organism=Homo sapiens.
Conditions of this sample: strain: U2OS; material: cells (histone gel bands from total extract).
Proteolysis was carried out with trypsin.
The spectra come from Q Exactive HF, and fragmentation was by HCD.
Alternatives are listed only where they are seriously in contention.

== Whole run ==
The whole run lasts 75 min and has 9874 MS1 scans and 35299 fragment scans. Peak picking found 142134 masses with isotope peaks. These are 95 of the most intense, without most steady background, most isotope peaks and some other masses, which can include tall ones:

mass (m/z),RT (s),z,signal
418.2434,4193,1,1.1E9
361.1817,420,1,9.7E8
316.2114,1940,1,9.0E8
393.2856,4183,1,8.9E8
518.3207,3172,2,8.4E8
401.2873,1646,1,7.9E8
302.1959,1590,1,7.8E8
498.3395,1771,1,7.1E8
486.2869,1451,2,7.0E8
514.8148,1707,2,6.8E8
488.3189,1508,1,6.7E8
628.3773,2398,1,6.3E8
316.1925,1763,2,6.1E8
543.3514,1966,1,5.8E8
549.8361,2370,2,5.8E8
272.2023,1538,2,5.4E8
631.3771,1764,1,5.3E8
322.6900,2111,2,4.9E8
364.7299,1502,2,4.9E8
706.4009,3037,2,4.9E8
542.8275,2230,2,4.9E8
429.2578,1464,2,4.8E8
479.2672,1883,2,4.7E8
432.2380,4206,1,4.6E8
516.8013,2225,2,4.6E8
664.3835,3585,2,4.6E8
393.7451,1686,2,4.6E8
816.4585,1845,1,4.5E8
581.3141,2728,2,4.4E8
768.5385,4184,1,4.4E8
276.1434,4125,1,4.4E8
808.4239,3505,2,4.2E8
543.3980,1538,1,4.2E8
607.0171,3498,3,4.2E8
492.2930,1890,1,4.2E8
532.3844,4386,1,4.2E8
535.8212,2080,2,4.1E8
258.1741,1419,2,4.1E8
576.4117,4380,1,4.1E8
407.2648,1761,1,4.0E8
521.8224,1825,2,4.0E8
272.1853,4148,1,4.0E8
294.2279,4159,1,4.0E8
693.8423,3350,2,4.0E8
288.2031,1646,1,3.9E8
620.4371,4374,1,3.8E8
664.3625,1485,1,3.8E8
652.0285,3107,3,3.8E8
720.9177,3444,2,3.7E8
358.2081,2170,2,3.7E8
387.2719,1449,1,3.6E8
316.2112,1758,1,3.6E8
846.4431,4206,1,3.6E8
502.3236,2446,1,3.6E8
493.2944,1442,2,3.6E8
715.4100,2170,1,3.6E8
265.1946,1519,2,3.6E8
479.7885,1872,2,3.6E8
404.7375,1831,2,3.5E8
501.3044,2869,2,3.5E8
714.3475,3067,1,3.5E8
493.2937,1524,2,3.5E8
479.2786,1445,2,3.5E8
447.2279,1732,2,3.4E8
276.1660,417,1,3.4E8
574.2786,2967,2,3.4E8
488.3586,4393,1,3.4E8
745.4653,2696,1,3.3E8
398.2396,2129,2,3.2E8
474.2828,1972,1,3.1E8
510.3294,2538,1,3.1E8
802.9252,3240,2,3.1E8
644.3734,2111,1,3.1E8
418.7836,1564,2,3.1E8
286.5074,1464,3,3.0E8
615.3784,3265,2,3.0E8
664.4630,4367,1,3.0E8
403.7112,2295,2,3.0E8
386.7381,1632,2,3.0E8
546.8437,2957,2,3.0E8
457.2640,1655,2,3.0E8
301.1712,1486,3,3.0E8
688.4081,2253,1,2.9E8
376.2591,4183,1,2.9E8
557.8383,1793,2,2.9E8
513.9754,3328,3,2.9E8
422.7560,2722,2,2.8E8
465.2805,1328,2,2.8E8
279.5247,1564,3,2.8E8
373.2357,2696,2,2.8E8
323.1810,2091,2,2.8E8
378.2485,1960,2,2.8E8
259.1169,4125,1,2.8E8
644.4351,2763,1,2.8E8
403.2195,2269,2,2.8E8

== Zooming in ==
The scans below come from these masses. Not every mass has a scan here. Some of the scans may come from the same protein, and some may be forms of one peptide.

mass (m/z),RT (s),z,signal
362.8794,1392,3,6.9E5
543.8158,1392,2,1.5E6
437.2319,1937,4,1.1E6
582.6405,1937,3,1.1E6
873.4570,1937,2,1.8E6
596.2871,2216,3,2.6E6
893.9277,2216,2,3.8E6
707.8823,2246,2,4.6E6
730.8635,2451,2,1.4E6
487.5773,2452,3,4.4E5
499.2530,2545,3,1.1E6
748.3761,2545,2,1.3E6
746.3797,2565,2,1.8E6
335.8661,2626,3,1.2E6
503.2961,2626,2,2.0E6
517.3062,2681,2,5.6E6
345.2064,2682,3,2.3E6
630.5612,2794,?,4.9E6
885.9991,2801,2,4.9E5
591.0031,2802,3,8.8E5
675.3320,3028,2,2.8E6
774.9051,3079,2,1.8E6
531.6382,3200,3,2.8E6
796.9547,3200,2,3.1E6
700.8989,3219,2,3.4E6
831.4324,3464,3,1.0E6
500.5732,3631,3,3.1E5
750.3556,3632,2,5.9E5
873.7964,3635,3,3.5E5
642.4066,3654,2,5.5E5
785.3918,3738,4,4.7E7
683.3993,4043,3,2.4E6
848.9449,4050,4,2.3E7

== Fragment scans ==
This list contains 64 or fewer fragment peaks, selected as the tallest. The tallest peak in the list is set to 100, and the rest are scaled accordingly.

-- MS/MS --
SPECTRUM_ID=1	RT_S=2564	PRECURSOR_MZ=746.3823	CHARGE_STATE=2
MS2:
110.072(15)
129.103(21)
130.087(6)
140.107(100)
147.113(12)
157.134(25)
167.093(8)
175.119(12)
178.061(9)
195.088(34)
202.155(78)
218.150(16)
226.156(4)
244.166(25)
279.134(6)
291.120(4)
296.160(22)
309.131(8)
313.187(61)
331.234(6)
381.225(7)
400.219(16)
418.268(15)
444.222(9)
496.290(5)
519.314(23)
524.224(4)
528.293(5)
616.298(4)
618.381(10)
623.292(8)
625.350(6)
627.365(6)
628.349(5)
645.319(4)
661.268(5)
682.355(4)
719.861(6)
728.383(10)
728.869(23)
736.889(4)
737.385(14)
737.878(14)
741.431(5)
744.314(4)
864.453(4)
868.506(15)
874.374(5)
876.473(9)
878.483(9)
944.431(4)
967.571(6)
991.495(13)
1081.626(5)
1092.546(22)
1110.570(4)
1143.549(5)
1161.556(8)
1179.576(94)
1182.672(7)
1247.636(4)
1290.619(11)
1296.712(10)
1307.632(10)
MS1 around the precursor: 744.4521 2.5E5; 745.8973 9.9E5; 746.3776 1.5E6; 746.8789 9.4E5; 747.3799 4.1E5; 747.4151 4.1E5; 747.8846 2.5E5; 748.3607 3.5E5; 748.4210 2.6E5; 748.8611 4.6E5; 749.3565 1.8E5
Peptide: K(+56.03)QSTDEEVTSLAK, probability 0.90
Matched peaks: 129.103 is y1-H2O, 130.087 is y1-NH3, 147.113 is y1, 157.134 is a1, 218.150 is y2, 296.160 is b2-NH3, 313.187 is b2, 331.234 is y3, 400.219 is b3, 418.268 is y4, 519.314 is y5, 616.298 is b5, 618.381 is y6, 645.319 is y12-H2O++, 737.385 is precursor-H2O++, 874.374 is b7, 876.473 is y8, 991.495 is y9, 1092.546 is y10, 1161.556 is y11-H2O, 1179.576 is y11, 1290.619 is y12-NH3, 1307.632 is y12

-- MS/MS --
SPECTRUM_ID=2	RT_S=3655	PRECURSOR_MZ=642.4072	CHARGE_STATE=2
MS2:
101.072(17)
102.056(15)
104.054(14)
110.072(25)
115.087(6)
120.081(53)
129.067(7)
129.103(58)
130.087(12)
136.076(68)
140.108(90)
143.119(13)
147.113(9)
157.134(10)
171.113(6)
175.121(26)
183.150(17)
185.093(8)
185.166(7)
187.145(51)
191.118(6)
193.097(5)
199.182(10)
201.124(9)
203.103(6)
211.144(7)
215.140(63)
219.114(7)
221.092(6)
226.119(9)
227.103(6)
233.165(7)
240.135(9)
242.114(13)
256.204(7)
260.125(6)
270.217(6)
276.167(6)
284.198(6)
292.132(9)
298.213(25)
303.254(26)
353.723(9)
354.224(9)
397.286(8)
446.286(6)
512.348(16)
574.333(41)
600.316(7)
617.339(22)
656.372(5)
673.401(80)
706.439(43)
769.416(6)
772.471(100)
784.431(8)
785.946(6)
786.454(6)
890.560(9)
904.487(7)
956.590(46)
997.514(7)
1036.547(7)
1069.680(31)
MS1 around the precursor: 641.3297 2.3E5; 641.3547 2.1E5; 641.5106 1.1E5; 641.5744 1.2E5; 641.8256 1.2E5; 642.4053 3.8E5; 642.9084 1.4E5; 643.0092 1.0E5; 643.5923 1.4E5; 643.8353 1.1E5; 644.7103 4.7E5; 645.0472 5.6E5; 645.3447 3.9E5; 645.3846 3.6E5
Peptide: TLLK(+56.03)VVGQLTR, probability 0.90
Matched peaks: 101.072 is immonium Q, 175.121 is y1, 187.145 is a2, 215.140 is b2, 276.167 is y2, 512.348 is b4, 574.333 is y5, 656.372 is y6-NH3, 673.401 is y6, 772.471 is y7, 956.590 is y8, 1069.680 is y9

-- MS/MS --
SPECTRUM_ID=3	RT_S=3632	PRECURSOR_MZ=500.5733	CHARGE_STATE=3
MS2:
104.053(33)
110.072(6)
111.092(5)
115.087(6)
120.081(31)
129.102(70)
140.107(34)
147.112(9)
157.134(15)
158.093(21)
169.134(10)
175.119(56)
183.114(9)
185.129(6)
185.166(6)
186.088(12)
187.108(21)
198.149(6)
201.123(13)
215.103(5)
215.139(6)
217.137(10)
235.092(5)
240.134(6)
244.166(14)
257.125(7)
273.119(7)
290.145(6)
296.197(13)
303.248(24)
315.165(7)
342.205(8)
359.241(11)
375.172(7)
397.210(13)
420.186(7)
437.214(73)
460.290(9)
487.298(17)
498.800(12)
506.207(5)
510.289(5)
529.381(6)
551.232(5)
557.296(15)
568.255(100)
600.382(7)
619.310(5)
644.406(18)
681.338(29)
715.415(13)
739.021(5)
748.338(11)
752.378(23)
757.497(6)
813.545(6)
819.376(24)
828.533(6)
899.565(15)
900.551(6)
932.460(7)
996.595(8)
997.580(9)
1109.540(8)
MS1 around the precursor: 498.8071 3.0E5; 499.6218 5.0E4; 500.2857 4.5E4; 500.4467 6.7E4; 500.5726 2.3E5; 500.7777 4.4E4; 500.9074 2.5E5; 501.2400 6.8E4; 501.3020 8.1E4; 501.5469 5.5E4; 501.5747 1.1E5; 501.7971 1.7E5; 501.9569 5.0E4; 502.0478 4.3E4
Peptide: MMKDLEALMFDR, probability 0.99
Matched peaks: 104.053 is immonium M, 120.081 is immonium F, 157.134 is internal AL-CO, 158.093 is y1-NH3, 175.119 is y1, 185.129 is internal AL, 235.092 is a2, 273.119 is y2-NH3, 290.145 is y2, 375.172 is internal MKD, 420.186 is y3-NH3, 437.214 is y3, 506.207 is b4, 551.232 is y4-NH3, 568.255 is y4, 619.310 is y10++, 681.338 is y5, 748.338 is b6, 752.378 is y6, 819.376 is b7, 932.460 is b8, 1109.540 is y9

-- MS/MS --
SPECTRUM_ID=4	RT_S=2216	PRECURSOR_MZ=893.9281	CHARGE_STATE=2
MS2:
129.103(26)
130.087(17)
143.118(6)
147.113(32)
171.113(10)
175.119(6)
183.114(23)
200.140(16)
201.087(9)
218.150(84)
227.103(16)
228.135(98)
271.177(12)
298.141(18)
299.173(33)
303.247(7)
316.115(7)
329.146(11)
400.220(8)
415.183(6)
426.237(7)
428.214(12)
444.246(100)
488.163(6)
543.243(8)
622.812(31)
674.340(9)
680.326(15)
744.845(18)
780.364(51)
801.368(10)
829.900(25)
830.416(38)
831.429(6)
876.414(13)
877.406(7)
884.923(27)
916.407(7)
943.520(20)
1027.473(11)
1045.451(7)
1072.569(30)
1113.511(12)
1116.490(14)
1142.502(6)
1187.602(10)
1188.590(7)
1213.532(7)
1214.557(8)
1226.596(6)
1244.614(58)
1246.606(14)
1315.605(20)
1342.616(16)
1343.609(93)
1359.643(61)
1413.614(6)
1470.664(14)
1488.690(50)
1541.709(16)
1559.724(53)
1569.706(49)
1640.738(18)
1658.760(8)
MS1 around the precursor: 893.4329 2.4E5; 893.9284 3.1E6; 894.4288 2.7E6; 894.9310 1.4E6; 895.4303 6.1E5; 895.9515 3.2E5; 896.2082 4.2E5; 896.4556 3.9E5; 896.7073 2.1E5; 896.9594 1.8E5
Peptide: GAVAEDGDELRTEPEAK, probability 0.99
Matched peaks: 129.103 is y1-H2O, 130.087 is y1-NH3, 143.118 is internal AV-CO, 147.113 is y1, 171.113 is internal AV, 200.140 is a3, 201.087 is internal AE, 218.150 is y2, 227.103 is internal EP, 228.135 is b3, 271.177 is a4, 298.141 is internal PEA, 299.173 is b4, 316.115 is internal AED, 400.220 is a5, 415.183 is internal VAED, 426.237 is y4-H2O, 428.214 is b5, 444.246 is y4, 543.243 is b6, 622.812 is y11++, 674.340 is y6, 680.326 is y12++, 744.845 is y13++, 780.364 is y14++, 829.900 is y15++, 884.923 is precursor-H2O++, 943.520 is y8, 1072.569 is y9, 1113.511 is b11, 1187.602 is y10, 1226.596 is y11-H2O, 1244.614 is y11, 1342.616 is y12-NH3, 1343.609 is b13, 1359.643 is y12, 1470.664 is y13-H2O, 1488.690 is y13, 1541.709 is y14-H2O, 1559.724 is y14, 1569.706 is b15, 1640.738 is b16

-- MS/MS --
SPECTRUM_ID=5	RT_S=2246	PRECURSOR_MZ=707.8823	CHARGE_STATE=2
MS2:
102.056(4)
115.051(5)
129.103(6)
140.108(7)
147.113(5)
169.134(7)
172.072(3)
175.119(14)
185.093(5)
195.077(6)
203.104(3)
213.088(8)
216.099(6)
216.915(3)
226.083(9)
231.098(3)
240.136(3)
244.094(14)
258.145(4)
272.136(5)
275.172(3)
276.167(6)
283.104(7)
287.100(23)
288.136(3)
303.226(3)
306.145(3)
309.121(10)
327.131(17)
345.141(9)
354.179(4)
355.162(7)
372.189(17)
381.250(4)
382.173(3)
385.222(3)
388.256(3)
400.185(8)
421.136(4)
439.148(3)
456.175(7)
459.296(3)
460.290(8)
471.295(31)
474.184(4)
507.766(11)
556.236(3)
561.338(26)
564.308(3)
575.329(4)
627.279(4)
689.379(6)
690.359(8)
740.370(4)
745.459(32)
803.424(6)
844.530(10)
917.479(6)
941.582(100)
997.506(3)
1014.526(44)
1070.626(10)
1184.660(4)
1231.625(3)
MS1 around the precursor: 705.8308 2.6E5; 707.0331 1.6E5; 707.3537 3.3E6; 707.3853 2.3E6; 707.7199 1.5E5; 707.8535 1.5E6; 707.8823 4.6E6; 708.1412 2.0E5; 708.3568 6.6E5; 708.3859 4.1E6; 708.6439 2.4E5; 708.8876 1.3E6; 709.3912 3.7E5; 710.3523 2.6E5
Peptide: no peptide assigned
Some peaks fit a peptide that may have been co-isolated: GGGDLPNSQEALQK, 2+, precursor 707.35. Ions: 115.051 is b2, 147.113 is y1, 172.072 is b3, 275.172 is y2, 287.100 is b4, 388.256 is y3, 400.185 is b5, 459.296 is y4, 803.424 is y7, 1014.526 is y9

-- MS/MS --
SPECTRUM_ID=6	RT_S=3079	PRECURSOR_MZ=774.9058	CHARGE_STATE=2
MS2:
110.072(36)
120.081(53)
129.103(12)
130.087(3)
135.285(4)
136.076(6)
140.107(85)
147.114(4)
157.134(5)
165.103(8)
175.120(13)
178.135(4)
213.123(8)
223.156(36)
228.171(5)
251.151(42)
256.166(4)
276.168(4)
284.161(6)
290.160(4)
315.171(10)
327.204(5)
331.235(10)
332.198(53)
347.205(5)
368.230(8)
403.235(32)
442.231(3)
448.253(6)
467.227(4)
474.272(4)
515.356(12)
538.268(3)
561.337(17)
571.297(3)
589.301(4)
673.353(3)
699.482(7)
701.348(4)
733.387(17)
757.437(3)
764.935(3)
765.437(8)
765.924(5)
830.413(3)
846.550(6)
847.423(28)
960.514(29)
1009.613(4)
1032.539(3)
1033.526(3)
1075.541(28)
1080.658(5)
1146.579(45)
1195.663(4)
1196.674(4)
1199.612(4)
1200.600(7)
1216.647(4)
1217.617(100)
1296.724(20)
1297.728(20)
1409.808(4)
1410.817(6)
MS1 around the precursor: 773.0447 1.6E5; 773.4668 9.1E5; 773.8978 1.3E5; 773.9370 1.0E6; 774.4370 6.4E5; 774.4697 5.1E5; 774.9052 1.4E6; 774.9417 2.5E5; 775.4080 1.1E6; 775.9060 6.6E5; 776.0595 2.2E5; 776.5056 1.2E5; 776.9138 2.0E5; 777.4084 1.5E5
Peptide: FK(+56.03)AADLNGDLTATR, probability 0.90
Matched peaks: 120.081 is immonium F, 175.120 is y1, 228.171 is internal K(+56.03)A-CO, 256.166 is internal K(+56.03)A, 276.168 is y2, 315.171 is b2-NH3, 327.204 is internal K(+56.03)AA, 332.198 is b2, 347.205 is y3, 403.235 is b3, 442.231 is internal K(+56.03)AAD, 448.253 is y4, 474.272 is b4, 561.337 is y5, 589.301 is b5, 733.387 is y7, 847.423 is y8, 960.514 is y9, 1075.541 is y10, 1146.579 is y11, 1199.612 is y12-H2O, 1200.600 is y12-NH3, 1217.617 is y12

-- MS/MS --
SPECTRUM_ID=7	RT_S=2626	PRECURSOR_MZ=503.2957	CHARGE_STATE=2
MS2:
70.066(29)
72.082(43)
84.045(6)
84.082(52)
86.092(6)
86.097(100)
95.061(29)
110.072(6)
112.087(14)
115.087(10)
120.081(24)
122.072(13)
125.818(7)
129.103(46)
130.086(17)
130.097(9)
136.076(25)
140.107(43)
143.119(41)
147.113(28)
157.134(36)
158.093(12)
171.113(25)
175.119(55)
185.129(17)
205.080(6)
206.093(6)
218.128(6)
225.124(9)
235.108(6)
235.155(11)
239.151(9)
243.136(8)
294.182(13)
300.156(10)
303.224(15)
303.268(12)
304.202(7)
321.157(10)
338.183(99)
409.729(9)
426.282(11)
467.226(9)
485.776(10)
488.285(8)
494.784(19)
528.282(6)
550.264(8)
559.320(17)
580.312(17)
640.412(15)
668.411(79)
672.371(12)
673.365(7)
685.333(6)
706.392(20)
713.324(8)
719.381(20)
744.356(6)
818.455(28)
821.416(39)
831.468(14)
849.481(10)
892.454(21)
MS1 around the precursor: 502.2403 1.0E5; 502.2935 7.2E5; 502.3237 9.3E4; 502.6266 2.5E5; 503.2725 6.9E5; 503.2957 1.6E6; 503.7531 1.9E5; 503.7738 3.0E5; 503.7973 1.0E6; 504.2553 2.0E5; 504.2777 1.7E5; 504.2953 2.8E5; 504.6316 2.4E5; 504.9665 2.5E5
Peptide: GLVRLEYR, probability 0.98
Matched peaks: 72.082 is immonium V, 84.045 is immonium E-H2O, 86.097 is immonium L/I, 112.087 is immonium R-NH3, 136.076 is immonium Y, 143.119 is a2, 158.093 is y1-NH3, 171.113 is b2, 175.119 is y1, 225.124 is internal LE-H2O, 243.136 is internal LE, 321.157 is y2-NH3, 338.183 is y2, 409.729 is y6-NH3++, 426.282 is b4, 467.226 is y3, 494.784 is precursor-NH3++, 580.312 is y4, 640.412 is a6, 668.411 is b6, 719.381 is y5-NH3, 818.455 is y6-NH3, 831.468 is b7

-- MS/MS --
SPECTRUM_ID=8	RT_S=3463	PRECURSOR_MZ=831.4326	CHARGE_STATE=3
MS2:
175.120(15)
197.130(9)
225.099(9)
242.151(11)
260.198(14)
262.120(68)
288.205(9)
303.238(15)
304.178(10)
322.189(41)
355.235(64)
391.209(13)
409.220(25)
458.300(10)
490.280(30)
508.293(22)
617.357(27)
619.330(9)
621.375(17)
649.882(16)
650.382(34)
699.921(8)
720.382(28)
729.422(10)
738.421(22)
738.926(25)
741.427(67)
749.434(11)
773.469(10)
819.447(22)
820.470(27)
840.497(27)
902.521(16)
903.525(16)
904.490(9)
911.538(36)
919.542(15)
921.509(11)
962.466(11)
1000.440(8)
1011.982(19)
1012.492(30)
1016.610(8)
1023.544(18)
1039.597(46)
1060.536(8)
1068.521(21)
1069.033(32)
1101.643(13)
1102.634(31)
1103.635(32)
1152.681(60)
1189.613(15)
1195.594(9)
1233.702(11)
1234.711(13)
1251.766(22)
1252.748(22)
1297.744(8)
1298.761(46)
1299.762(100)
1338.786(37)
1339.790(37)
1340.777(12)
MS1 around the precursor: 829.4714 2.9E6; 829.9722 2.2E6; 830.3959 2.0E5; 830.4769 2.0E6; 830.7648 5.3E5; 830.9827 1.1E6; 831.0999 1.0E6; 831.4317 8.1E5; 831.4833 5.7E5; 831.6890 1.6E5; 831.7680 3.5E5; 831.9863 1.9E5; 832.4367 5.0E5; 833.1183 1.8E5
Peptide: LGK(+56.03)IVDRIDNDGDGFVTTEELK picked at isotope +2, probability 0.40
Matched peaks: 260.198 is y2, 355.235 is b3, 619.330 is y5, 720.382 is y6, 819.447 is y7, 962.466 is y17++, 1011.982 is y18++, 1012.492 is y18++ M+1, 1023.544 is y9, 1068.521 is y19++, 1195.594 is y11

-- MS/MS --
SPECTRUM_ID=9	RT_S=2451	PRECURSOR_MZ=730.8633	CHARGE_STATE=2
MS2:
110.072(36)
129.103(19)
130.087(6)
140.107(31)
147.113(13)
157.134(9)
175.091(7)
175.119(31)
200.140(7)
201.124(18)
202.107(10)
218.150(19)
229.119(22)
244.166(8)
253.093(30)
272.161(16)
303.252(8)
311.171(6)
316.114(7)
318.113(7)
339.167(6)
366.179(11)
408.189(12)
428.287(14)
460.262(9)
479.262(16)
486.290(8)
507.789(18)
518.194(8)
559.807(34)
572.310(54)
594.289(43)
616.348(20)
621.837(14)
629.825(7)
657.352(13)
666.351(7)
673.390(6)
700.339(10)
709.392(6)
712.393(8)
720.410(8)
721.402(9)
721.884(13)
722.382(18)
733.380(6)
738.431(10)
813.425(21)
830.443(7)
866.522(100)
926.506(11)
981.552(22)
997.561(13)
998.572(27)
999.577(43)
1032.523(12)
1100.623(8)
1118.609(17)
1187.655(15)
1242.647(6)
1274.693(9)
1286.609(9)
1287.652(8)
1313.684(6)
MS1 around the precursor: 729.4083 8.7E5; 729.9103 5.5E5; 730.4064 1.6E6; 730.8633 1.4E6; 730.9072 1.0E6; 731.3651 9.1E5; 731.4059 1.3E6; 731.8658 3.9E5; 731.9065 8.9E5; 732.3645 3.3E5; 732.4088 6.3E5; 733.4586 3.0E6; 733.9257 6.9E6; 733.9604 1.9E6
Peptide: MADEAILQERER, probability 0.99
Matched peaks: 175.091 is a2, 175.119 is y1, 316.114 is internal ADE, 318.113 is b3, 460.262 is y3, 507.789 is y8++, 518.194 is b5, 572.310 is y9++, 629.825 is y10++, 700.339 is y5-NH3, 813.425 is y6-NH3, 830.443 is y6, 926.506 is y7-NH3, 1286.609 is b11

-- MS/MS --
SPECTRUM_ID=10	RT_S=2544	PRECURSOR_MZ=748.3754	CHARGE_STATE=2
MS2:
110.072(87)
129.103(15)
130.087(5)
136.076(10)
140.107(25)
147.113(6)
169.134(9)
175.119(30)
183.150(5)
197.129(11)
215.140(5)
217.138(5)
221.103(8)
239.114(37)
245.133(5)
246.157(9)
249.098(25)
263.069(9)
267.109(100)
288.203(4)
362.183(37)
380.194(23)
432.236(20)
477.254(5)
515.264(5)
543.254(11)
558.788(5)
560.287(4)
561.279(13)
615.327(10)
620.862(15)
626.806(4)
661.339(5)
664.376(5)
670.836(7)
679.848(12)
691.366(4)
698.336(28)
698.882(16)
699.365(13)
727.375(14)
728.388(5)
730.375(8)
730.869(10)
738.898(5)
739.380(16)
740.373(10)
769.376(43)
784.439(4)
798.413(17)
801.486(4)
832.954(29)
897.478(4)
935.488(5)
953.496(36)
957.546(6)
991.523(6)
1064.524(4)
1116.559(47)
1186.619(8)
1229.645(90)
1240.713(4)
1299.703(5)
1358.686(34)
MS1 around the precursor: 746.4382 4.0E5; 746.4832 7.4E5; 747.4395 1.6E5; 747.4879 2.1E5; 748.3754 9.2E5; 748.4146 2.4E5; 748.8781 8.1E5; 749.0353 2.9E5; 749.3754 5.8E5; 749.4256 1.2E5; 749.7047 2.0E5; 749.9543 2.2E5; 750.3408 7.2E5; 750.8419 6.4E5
Peptide: HELYK(+56.03)AHEWAR, probability 0.90
Matched peaks: 110.072 is immonium H, 136.076 is immonium Y, 175.119 is y1, 239.114 is a2, 246.157 is y2, 249.098 is b2-H2O, 267.109 is b2, 362.183 is b3-H2O, 380.194 is b3, 432.236 is y3, 477.254 is y7++, 515.264 is a4, 543.254 is b4, 558.788 is y8++, 561.279 is y4, 615.327 is y9++, 670.836 is y10-H2O++, 679.848 is y10++, 698.336 is y5, 727.375 is b5, 739.380 is precursor-H2O++, 769.376 is y6, 798.413 is b6, 953.496 is y7, 1064.524 is b8, 1116.559 is y8, 1229.645 is y9, 1358.686 is y10

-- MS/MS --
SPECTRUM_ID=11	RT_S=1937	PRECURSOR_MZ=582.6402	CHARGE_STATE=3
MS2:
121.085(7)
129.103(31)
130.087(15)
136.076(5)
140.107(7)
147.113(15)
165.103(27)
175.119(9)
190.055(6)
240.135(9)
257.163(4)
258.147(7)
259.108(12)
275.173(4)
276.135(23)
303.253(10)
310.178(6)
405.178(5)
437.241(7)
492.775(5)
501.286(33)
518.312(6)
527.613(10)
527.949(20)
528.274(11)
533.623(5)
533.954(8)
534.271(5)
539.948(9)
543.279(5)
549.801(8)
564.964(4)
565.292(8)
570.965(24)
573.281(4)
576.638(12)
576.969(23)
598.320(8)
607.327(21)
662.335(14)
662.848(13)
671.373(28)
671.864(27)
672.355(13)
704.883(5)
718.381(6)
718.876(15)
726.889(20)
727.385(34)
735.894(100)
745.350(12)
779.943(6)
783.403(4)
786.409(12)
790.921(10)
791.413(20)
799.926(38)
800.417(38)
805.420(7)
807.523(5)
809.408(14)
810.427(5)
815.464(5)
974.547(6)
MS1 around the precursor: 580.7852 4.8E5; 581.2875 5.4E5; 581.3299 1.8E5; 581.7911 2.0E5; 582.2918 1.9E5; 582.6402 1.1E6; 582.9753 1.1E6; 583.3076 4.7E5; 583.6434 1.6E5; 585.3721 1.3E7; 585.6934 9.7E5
Peptide: FQEKPDRRHELYK, probability 0.99
Matched peaks: 129.103 is y1-H2O, 130.087 is y1-NH3, 136.076 is immonium Y, 147.113 is y1, 240.135 is internal EK-H2O, 258.147 is internal EK, 259.108 is b2-NH3, 276.135 is b2, 310.178 is y2, 405.178 is b3, 492.775 is y7-NH3++, 501.286 is y7++, 533.623 is y12+++, 533.954 is y12+++ M+1, 576.638 is precursor-H2O+++, 576.969 is precursor-NH3+++, 598.320 is y9-H2O++, 607.327 is y9++, 662.335 is b10++, 671.373 is y10++, 718.876 is b11++, 726.889 is y11-H2O++, 727.385 is y11-NH3++, 735.894 is y11++, 745.350 is b6, 790.921 is y12-H2O++, 799.926 is y12++

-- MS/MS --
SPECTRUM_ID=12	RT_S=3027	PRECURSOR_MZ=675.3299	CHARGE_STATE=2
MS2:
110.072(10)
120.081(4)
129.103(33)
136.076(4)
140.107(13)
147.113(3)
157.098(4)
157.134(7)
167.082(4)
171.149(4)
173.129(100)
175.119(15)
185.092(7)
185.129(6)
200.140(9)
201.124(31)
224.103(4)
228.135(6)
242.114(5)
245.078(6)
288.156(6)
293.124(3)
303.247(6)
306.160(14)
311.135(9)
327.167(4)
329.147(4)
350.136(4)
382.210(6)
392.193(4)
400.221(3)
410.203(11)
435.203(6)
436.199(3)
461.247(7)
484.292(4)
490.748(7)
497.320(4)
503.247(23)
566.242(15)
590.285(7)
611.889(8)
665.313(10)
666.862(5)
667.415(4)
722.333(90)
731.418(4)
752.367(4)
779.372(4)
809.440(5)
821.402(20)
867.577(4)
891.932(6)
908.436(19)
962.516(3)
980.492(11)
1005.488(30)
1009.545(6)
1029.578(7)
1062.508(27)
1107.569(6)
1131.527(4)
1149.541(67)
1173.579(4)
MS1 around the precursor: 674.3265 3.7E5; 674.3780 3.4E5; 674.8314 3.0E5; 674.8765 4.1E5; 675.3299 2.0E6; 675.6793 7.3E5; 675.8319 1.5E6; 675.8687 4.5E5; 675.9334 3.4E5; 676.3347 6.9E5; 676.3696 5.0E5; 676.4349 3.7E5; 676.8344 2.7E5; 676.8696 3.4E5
Peptide: SISGPSVGVMEMR, probability 0.99
Matched peaks: 129.103 is internal VG-CO, 157.098 is internal VG, 167.082 is internal PS-H2O, 173.129 is a2, 175.119 is y1, 185.092 is internal PS, 201.124 is b2, 224.103 is internal SGP-H2O, 242.114 is internal SGP, 288.156 is b3, 306.160 is y2, 327.167 is b4-H2O, 329.147 is internal SGPS, 435.203 is y3, 503.247 is y9++, 566.242 is y4, 665.313 is y5, 722.333 is y6, 821.402 is y7, 908.436 is y8, 1005.488 is y9, 1062.508 is y10, 1131.527 is y11-H2O, 1149.541 is y11

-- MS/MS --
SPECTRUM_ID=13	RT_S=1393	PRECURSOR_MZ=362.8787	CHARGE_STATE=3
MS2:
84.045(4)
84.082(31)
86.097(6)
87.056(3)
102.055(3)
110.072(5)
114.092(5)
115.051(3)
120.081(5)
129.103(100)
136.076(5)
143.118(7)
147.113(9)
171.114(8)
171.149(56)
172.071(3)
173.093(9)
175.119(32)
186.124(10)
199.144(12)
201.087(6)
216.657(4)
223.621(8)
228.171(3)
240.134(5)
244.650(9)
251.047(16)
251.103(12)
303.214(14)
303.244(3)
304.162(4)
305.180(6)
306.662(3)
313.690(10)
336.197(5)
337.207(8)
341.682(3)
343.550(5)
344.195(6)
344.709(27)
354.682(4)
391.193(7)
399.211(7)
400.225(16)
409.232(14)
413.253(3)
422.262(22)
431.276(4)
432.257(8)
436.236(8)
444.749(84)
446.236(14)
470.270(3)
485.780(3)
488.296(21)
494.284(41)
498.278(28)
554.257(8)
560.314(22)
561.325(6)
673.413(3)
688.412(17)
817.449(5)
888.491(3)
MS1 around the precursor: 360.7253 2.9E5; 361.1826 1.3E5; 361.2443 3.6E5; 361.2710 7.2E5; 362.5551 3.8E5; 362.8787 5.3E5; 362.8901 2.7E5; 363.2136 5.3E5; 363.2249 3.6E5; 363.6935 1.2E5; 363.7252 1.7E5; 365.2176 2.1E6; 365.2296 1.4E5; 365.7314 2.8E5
Peptide: VVAEKQEKR, probability 0.90
Matched peaks: 84.045 is immonium E-H2O, 84.082 is immonium K-NH3, 102.055 is immonium E, 143.118 is internal VA-CO, 171.114 is internal VA, 171.149 is a2, 173.093 is internal AE-CO, 175.119 is y1, 199.144 is b2, 201.087 is internal AE, 303.214 is y2, 336.197 is y5-NH3++, 344.709 is y5++, 400.225 is y6-H2O++, 409.232 is y6++, 432.257 is y3, 436.236 is y7-NH3++, 444.749 is y7++, 494.284 is y8++, 560.314 is y4, 688.412 is y5, 817.449 is y6, 888.491 is y7

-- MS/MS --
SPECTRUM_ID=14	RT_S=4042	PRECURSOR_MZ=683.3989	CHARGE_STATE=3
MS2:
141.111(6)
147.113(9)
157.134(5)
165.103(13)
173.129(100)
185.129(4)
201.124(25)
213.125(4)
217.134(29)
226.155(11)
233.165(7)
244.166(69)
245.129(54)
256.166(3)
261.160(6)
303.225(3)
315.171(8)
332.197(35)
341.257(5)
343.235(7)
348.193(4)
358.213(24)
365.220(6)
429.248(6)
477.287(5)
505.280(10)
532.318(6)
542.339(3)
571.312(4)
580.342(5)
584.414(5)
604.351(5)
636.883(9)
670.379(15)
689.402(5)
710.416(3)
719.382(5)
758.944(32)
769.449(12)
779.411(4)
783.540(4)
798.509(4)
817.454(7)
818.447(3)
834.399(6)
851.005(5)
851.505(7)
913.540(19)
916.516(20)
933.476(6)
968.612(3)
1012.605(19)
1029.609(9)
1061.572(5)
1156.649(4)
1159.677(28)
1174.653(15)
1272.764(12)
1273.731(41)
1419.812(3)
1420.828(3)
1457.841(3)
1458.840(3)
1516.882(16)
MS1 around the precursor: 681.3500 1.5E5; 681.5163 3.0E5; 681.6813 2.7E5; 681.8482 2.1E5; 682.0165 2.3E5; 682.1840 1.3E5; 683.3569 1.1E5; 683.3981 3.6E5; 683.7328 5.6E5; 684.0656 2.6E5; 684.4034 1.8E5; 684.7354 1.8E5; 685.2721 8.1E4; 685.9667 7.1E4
Peptide: SIFK(+56.03)PFIFVDDVKLVPK, probability 0.90
Matched peaks: 147.113 is y1, 173.129 is a2, 201.124 is b2, 217.134 is internal PF-CO, 226.155 is y2-H2O, 233.165 is internal IF-CO, 244.166 is y2, 245.129 is internal PF, 261.160 is internal IF, 332.197 is internal FK(+56.03), 341.257 is internal VKL, 343.235 is y3, 348.193 is b3, 358.213 is internal PFI, 429.248 is internal FK(+56.03)P, 505.280 is internal PFIF, 532.318 is b4, 542.339 is internal IFK(+56.03)P, 580.342 is y10++, 584.414 is y5, 604.351 is internal PFIFV, 636.883 is y11++, 710.416 is y12++, 719.382 is internal PFIFVD, 758.944 is y13++, 798.509 is y7, 851.005 is y14++, 851.505 is y14++ M+1, 913.540 is y8, 1012.605 is y9, 1159.677 is y10, 1272.764 is y11, 1516.882 is y13

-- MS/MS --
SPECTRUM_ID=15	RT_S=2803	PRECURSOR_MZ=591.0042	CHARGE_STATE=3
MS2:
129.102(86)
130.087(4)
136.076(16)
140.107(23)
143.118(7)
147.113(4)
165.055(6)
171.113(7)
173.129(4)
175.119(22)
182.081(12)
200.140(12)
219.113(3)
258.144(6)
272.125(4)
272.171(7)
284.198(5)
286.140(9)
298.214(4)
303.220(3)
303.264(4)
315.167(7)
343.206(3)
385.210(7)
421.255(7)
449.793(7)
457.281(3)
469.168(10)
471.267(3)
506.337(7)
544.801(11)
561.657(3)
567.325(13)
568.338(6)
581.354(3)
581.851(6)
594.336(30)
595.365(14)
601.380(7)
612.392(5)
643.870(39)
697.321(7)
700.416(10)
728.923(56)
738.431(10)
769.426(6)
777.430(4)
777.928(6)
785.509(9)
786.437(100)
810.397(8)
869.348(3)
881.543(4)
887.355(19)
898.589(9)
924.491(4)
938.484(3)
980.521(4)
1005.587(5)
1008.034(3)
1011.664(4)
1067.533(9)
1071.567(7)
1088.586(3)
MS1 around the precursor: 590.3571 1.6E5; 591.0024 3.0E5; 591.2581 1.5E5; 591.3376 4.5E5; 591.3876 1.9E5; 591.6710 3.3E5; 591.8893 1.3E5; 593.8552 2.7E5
Peptide: AKDGLVVFGK(+56.03)NSARPR, probability 0.85
Matched peaks: 143.118 is internal GL-CO, 171.113 is internal GL, 175.119 is y1, 200.140 is b2, 272.171 is y2, 286.140 is internal DGL, 315.167 is b3, 385.210 is internal DGLV, 471.267 is y8++, 544.801 is y9++, 567.325 is y15+++, 594.336 is y10++, 643.870 is y11++, 700.416 is y12++, 728.923 is y13++, 777.430 is y14-H2O++, 777.928 is y14-NH3++, 786.437 is y14++, 1071.567 is y9-NH3, 1088.586 is y9

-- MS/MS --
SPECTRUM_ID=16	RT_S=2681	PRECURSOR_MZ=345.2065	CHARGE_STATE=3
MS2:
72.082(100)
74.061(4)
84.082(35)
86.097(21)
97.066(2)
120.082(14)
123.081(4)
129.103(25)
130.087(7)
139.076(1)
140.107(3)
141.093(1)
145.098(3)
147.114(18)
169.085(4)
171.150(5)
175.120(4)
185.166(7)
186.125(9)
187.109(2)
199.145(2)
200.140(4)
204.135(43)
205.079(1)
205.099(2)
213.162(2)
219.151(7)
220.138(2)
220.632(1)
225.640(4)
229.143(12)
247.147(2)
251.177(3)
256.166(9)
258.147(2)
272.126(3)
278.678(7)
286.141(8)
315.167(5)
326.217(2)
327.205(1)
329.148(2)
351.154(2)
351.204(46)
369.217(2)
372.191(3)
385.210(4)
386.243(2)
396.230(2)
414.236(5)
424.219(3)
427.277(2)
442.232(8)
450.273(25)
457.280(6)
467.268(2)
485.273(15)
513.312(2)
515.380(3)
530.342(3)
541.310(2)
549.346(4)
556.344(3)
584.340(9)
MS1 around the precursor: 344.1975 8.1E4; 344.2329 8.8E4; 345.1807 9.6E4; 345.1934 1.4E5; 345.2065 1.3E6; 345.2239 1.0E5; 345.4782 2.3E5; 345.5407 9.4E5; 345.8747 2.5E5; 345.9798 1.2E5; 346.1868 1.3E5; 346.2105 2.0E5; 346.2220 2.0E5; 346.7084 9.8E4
Compared with scan 15, the neutral mass is about 737.39 Da lighter. Recurring here: that scan's b2 and b3. Moved by the same mass, divided by the ion's charge: that scan's y10++ to 225.640 (y4++ here).
Peptide: AKDGLVVFGK, probability 0.99
Matched peaks: 72.082 is immonium V, 74.061 is y1++, 84.082 is immonium K-NH3, 86.097 is immonium L/I, 120.082 is immonium F, 129.103 is y1-H2O, 130.087 is y1-NH3, 147.114 is y1, 171.150 is internal VV-CO, 185.166 is internal LV-CO, 186.125 is y2-H2O, 187.109 is y2-NH3, 199.145 is internal VV, 200.140 is b2, 204.135 is y2, 205.099 is internal FG, 213.162 is internal LV, 219.151 is internal VF-CO, 225.640 is y4++, 247.147 is internal VF, 286.141 is internal DGL, 315.167 is b3, 351.204 is y3, 372.191 is b4, 385.210 is internal DGLV, 414.236 is internal KDGL, 450.273 is y4, 457.280 is a5, 467.268 is b5-H2O, 485.273 is b5, 549.346 is y5, 556.344 is a6, 584.340 is b6

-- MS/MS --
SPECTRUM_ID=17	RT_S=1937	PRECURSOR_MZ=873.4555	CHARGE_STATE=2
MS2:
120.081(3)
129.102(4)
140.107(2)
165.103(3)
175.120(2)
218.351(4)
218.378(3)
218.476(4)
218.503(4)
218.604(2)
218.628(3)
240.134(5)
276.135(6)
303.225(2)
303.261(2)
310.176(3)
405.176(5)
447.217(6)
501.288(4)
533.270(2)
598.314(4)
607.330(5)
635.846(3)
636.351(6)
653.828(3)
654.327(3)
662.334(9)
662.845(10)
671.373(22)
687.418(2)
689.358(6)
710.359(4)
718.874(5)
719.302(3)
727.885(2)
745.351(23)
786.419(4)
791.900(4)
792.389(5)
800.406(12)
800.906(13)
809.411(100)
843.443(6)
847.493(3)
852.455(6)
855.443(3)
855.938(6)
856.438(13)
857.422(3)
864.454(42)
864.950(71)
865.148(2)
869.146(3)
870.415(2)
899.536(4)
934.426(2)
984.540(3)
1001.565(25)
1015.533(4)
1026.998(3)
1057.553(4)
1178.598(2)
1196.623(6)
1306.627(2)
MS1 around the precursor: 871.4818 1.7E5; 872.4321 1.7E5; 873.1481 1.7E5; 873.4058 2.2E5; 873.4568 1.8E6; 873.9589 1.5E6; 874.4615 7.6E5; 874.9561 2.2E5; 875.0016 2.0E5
The same neutral mass as scan 11, at another charge and at about the same time. Recurring here: that scan's b3, b6, b10++, b11++, y2, y7++, y9++ and y10++.
Peptide: FQEKPDRRHELYK, probability 0.99
Matched peaks: 120.081 is immonium F, 129.102 is y1-H2O, 276.135 is b2, 310.176 is y2, 405.176 is b3, 501.288 is y7++, 533.270 is b4, 598.314 is y9-H2O++, 607.330 is y9++, 662.334 is b10++, 671.373 is y10++, 689.358 is y5, 710.359 is b11-NH3++, 718.874 is b11++, 745.351 is b6, 791.900 is b12-NH3++, 800.406 is b12++, 800.906 is b12++ M+1, 864.454 is precursor-H2O++, 864.950 is precursor-NH3++, 984.540 is y7-NH3, 1001.565 is y7, 1057.553 is b8, 1196.623 is y9-NH3, 1306.627 is b10-NH3

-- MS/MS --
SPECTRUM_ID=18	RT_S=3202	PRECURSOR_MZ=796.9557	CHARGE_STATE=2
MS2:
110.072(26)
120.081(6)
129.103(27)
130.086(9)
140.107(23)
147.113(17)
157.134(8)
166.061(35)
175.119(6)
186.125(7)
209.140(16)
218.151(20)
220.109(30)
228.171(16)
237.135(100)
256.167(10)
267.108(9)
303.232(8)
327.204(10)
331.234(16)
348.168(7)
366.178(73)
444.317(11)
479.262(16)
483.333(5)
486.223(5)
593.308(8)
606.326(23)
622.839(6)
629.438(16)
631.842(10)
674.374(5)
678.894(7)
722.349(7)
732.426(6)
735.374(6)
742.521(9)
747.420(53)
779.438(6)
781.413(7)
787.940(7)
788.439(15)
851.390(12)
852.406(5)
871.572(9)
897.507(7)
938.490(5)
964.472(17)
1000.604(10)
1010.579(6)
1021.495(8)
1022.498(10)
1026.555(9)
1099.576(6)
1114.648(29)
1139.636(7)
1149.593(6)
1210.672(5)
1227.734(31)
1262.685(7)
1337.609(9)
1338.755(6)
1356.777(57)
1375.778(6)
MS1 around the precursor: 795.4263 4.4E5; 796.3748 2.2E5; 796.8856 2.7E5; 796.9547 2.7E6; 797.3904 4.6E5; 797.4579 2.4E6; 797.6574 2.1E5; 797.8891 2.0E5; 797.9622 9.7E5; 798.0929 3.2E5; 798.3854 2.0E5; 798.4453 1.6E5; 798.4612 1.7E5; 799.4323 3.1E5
Peptide: VHELNEEIGKLLAK, probability 0.99
Matched peaks: 110.072 is immonium H, 129.103 is y1-H2O, 130.086 is y1-NH3, 147.113 is y1, 186.125 is internal GK, 209.140 is a2, 218.151 is y2, 237.135 is b2, 267.108 is internal HE, 331.234 is y3, 348.168 is b3-H2O, 366.178 is b3, 444.317 is y4, 479.262 is b4, 486.223 is internal ELNE, 593.308 is b5, 622.839 is b11-H2O++, 629.438 is y6, 631.842 is b11++, 678.894 is y12++, 722.349 is b6, 742.521 is y7, 747.420 is y13++, 788.439 is precursor-NH3++, 851.390 is b7, 964.472 is b8, 1000.604 is y9, 1021.495 is b9, 1022.498 is b9 M+1, 1114.648 is y10, 1149.593 is b10, 1227.734 is y11, 1262.685 is b11, 1338.755 is y12-H2O, 1356.777 is y12

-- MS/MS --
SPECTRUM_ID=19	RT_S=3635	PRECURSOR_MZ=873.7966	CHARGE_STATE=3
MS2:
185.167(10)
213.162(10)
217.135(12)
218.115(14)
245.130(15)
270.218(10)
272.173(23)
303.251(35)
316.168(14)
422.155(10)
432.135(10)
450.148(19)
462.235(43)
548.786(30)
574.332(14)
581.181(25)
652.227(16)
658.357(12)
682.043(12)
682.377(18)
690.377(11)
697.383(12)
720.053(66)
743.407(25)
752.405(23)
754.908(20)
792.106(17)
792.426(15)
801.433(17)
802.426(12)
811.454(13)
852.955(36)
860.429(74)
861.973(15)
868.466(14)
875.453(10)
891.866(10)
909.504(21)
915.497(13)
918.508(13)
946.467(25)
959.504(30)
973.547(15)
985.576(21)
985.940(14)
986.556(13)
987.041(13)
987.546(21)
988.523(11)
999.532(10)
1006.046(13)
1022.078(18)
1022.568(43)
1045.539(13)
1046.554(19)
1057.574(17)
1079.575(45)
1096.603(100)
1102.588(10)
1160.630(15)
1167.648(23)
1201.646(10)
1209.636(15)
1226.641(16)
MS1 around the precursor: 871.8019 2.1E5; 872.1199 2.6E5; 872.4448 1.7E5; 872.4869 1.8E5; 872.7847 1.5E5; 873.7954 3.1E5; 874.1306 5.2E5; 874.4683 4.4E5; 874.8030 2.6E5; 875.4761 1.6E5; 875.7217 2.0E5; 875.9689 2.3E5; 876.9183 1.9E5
Peptide: TYRPLNDVHIK(+56.03)DITIHANPFAQ, probability 0.90
Matched peaks: 218.115 is y2, 316.168 is internal PFA, 462.235 is y4, 548.786 is b9++, 697.383 is b11++, 754.908 is b12++, 802.426 is b13-H2O++, 811.454 is b13++, 852.955 is b14-H2O++, 860.429 is b7, 861.973 is b14++, 909.504 is b15-H2O++, 918.508 is b15++, 959.504 is b8, 987.041 is b16++, 987.546 is b16++ M+1, 1022.568 is b17++, 1079.575 is b18++, 1201.646 is b20++, 1209.636 is b10, 1226.641 is y11

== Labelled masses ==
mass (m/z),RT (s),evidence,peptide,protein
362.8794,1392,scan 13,VVAEKQEKR,LUC7L2
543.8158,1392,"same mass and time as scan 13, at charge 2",VVAEKQEKR,LUC7L2
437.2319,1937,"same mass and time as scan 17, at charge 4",FQEKPDRRHELYK,SCRN1
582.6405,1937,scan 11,FQEKPDRRHELYK,SCRN1
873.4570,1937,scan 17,FQEKPDRRHELYK,SCRN1
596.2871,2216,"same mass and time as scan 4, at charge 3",GAVAEDGDELRTEPEAK,APEX1
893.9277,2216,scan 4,GAVAEDGDELRTEPEAK,APEX1
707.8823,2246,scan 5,unlabelled,-
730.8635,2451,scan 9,MADEAILQERER,NCOA5
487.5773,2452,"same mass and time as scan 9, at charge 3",MADEAILQERER,NCOA5
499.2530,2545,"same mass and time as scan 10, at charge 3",HELYK(+56.03)AHEWAR,SCRN1
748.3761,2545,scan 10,HELYK(+56.03)AHEWAR,SCRN1
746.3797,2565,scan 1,K(+56.03)QSTDEEVTSLAK,TCEA1
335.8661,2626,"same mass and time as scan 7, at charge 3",GLVRLEYR,APEX1
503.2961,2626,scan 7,GLVRLEYR,APEX1
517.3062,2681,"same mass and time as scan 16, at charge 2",AKDGLVVFGK,SCRN1
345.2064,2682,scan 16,AKDGLVVFGK,SCRN1
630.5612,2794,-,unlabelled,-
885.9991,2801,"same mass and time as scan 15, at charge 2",AKDGLVVFGK(+56.03)NSARPR,SCRN1
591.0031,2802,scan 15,AKDGLVVFGK(+56.03)NSARPR,SCRN1
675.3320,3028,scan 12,SISGPSVGVMEMR,NUP35
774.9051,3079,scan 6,FK(+56.03)AADLNGDLTATR,RCN1
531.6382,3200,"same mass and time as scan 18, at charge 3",VHELNEEIGKLLAK,LUC7L2 (or a close relative)
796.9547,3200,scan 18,VHELNEEIGKLLAK,LUC7L2 (or a close relative)
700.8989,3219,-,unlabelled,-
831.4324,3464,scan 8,LGK(+56.03)IVDRIDNDGDGFVTTEELK picked at isotope +2 (only a guess),"RCN1, if the peptide is right"
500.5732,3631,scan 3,MMKDLEALMFDR,PGM1
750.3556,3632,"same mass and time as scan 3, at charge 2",MMKDLEALMFDR,PGM1
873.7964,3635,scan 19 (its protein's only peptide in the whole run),TYRPLNDVHIK(+56.03)DITIHANPFAQ,PPIL3 (rests on one peptide)
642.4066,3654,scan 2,TLLK(+56.03)VVGQLTR,PAWR
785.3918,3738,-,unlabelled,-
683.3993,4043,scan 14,SIFK(+56.03)PFIFVDDVKLVPK,SCRN1
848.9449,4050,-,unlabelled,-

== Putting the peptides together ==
- Scans 4 and 7: 2 peptides of DNA repair nuclease/redox regulator APEX1 (APEX1, P27695). These scans cover residues 8-24 and 178-185 of its 318 residues.
- Scans 10, 11, 14, 15, 16 and 17: 5 peptides of Secernin-1 (SCRN1, Q12765). These scans cover residues 17-32, 303-319 and 337-355 of its 414 residues.
- Scans 13 and 18: 2 peptides of Putative RNA-binding protein Luc7-like 2 (LUC7L2, Q9Y383). These scans cover residues 126-139 and 231-239 of its 392 residues. 1 of the peptides could also come from a close relative.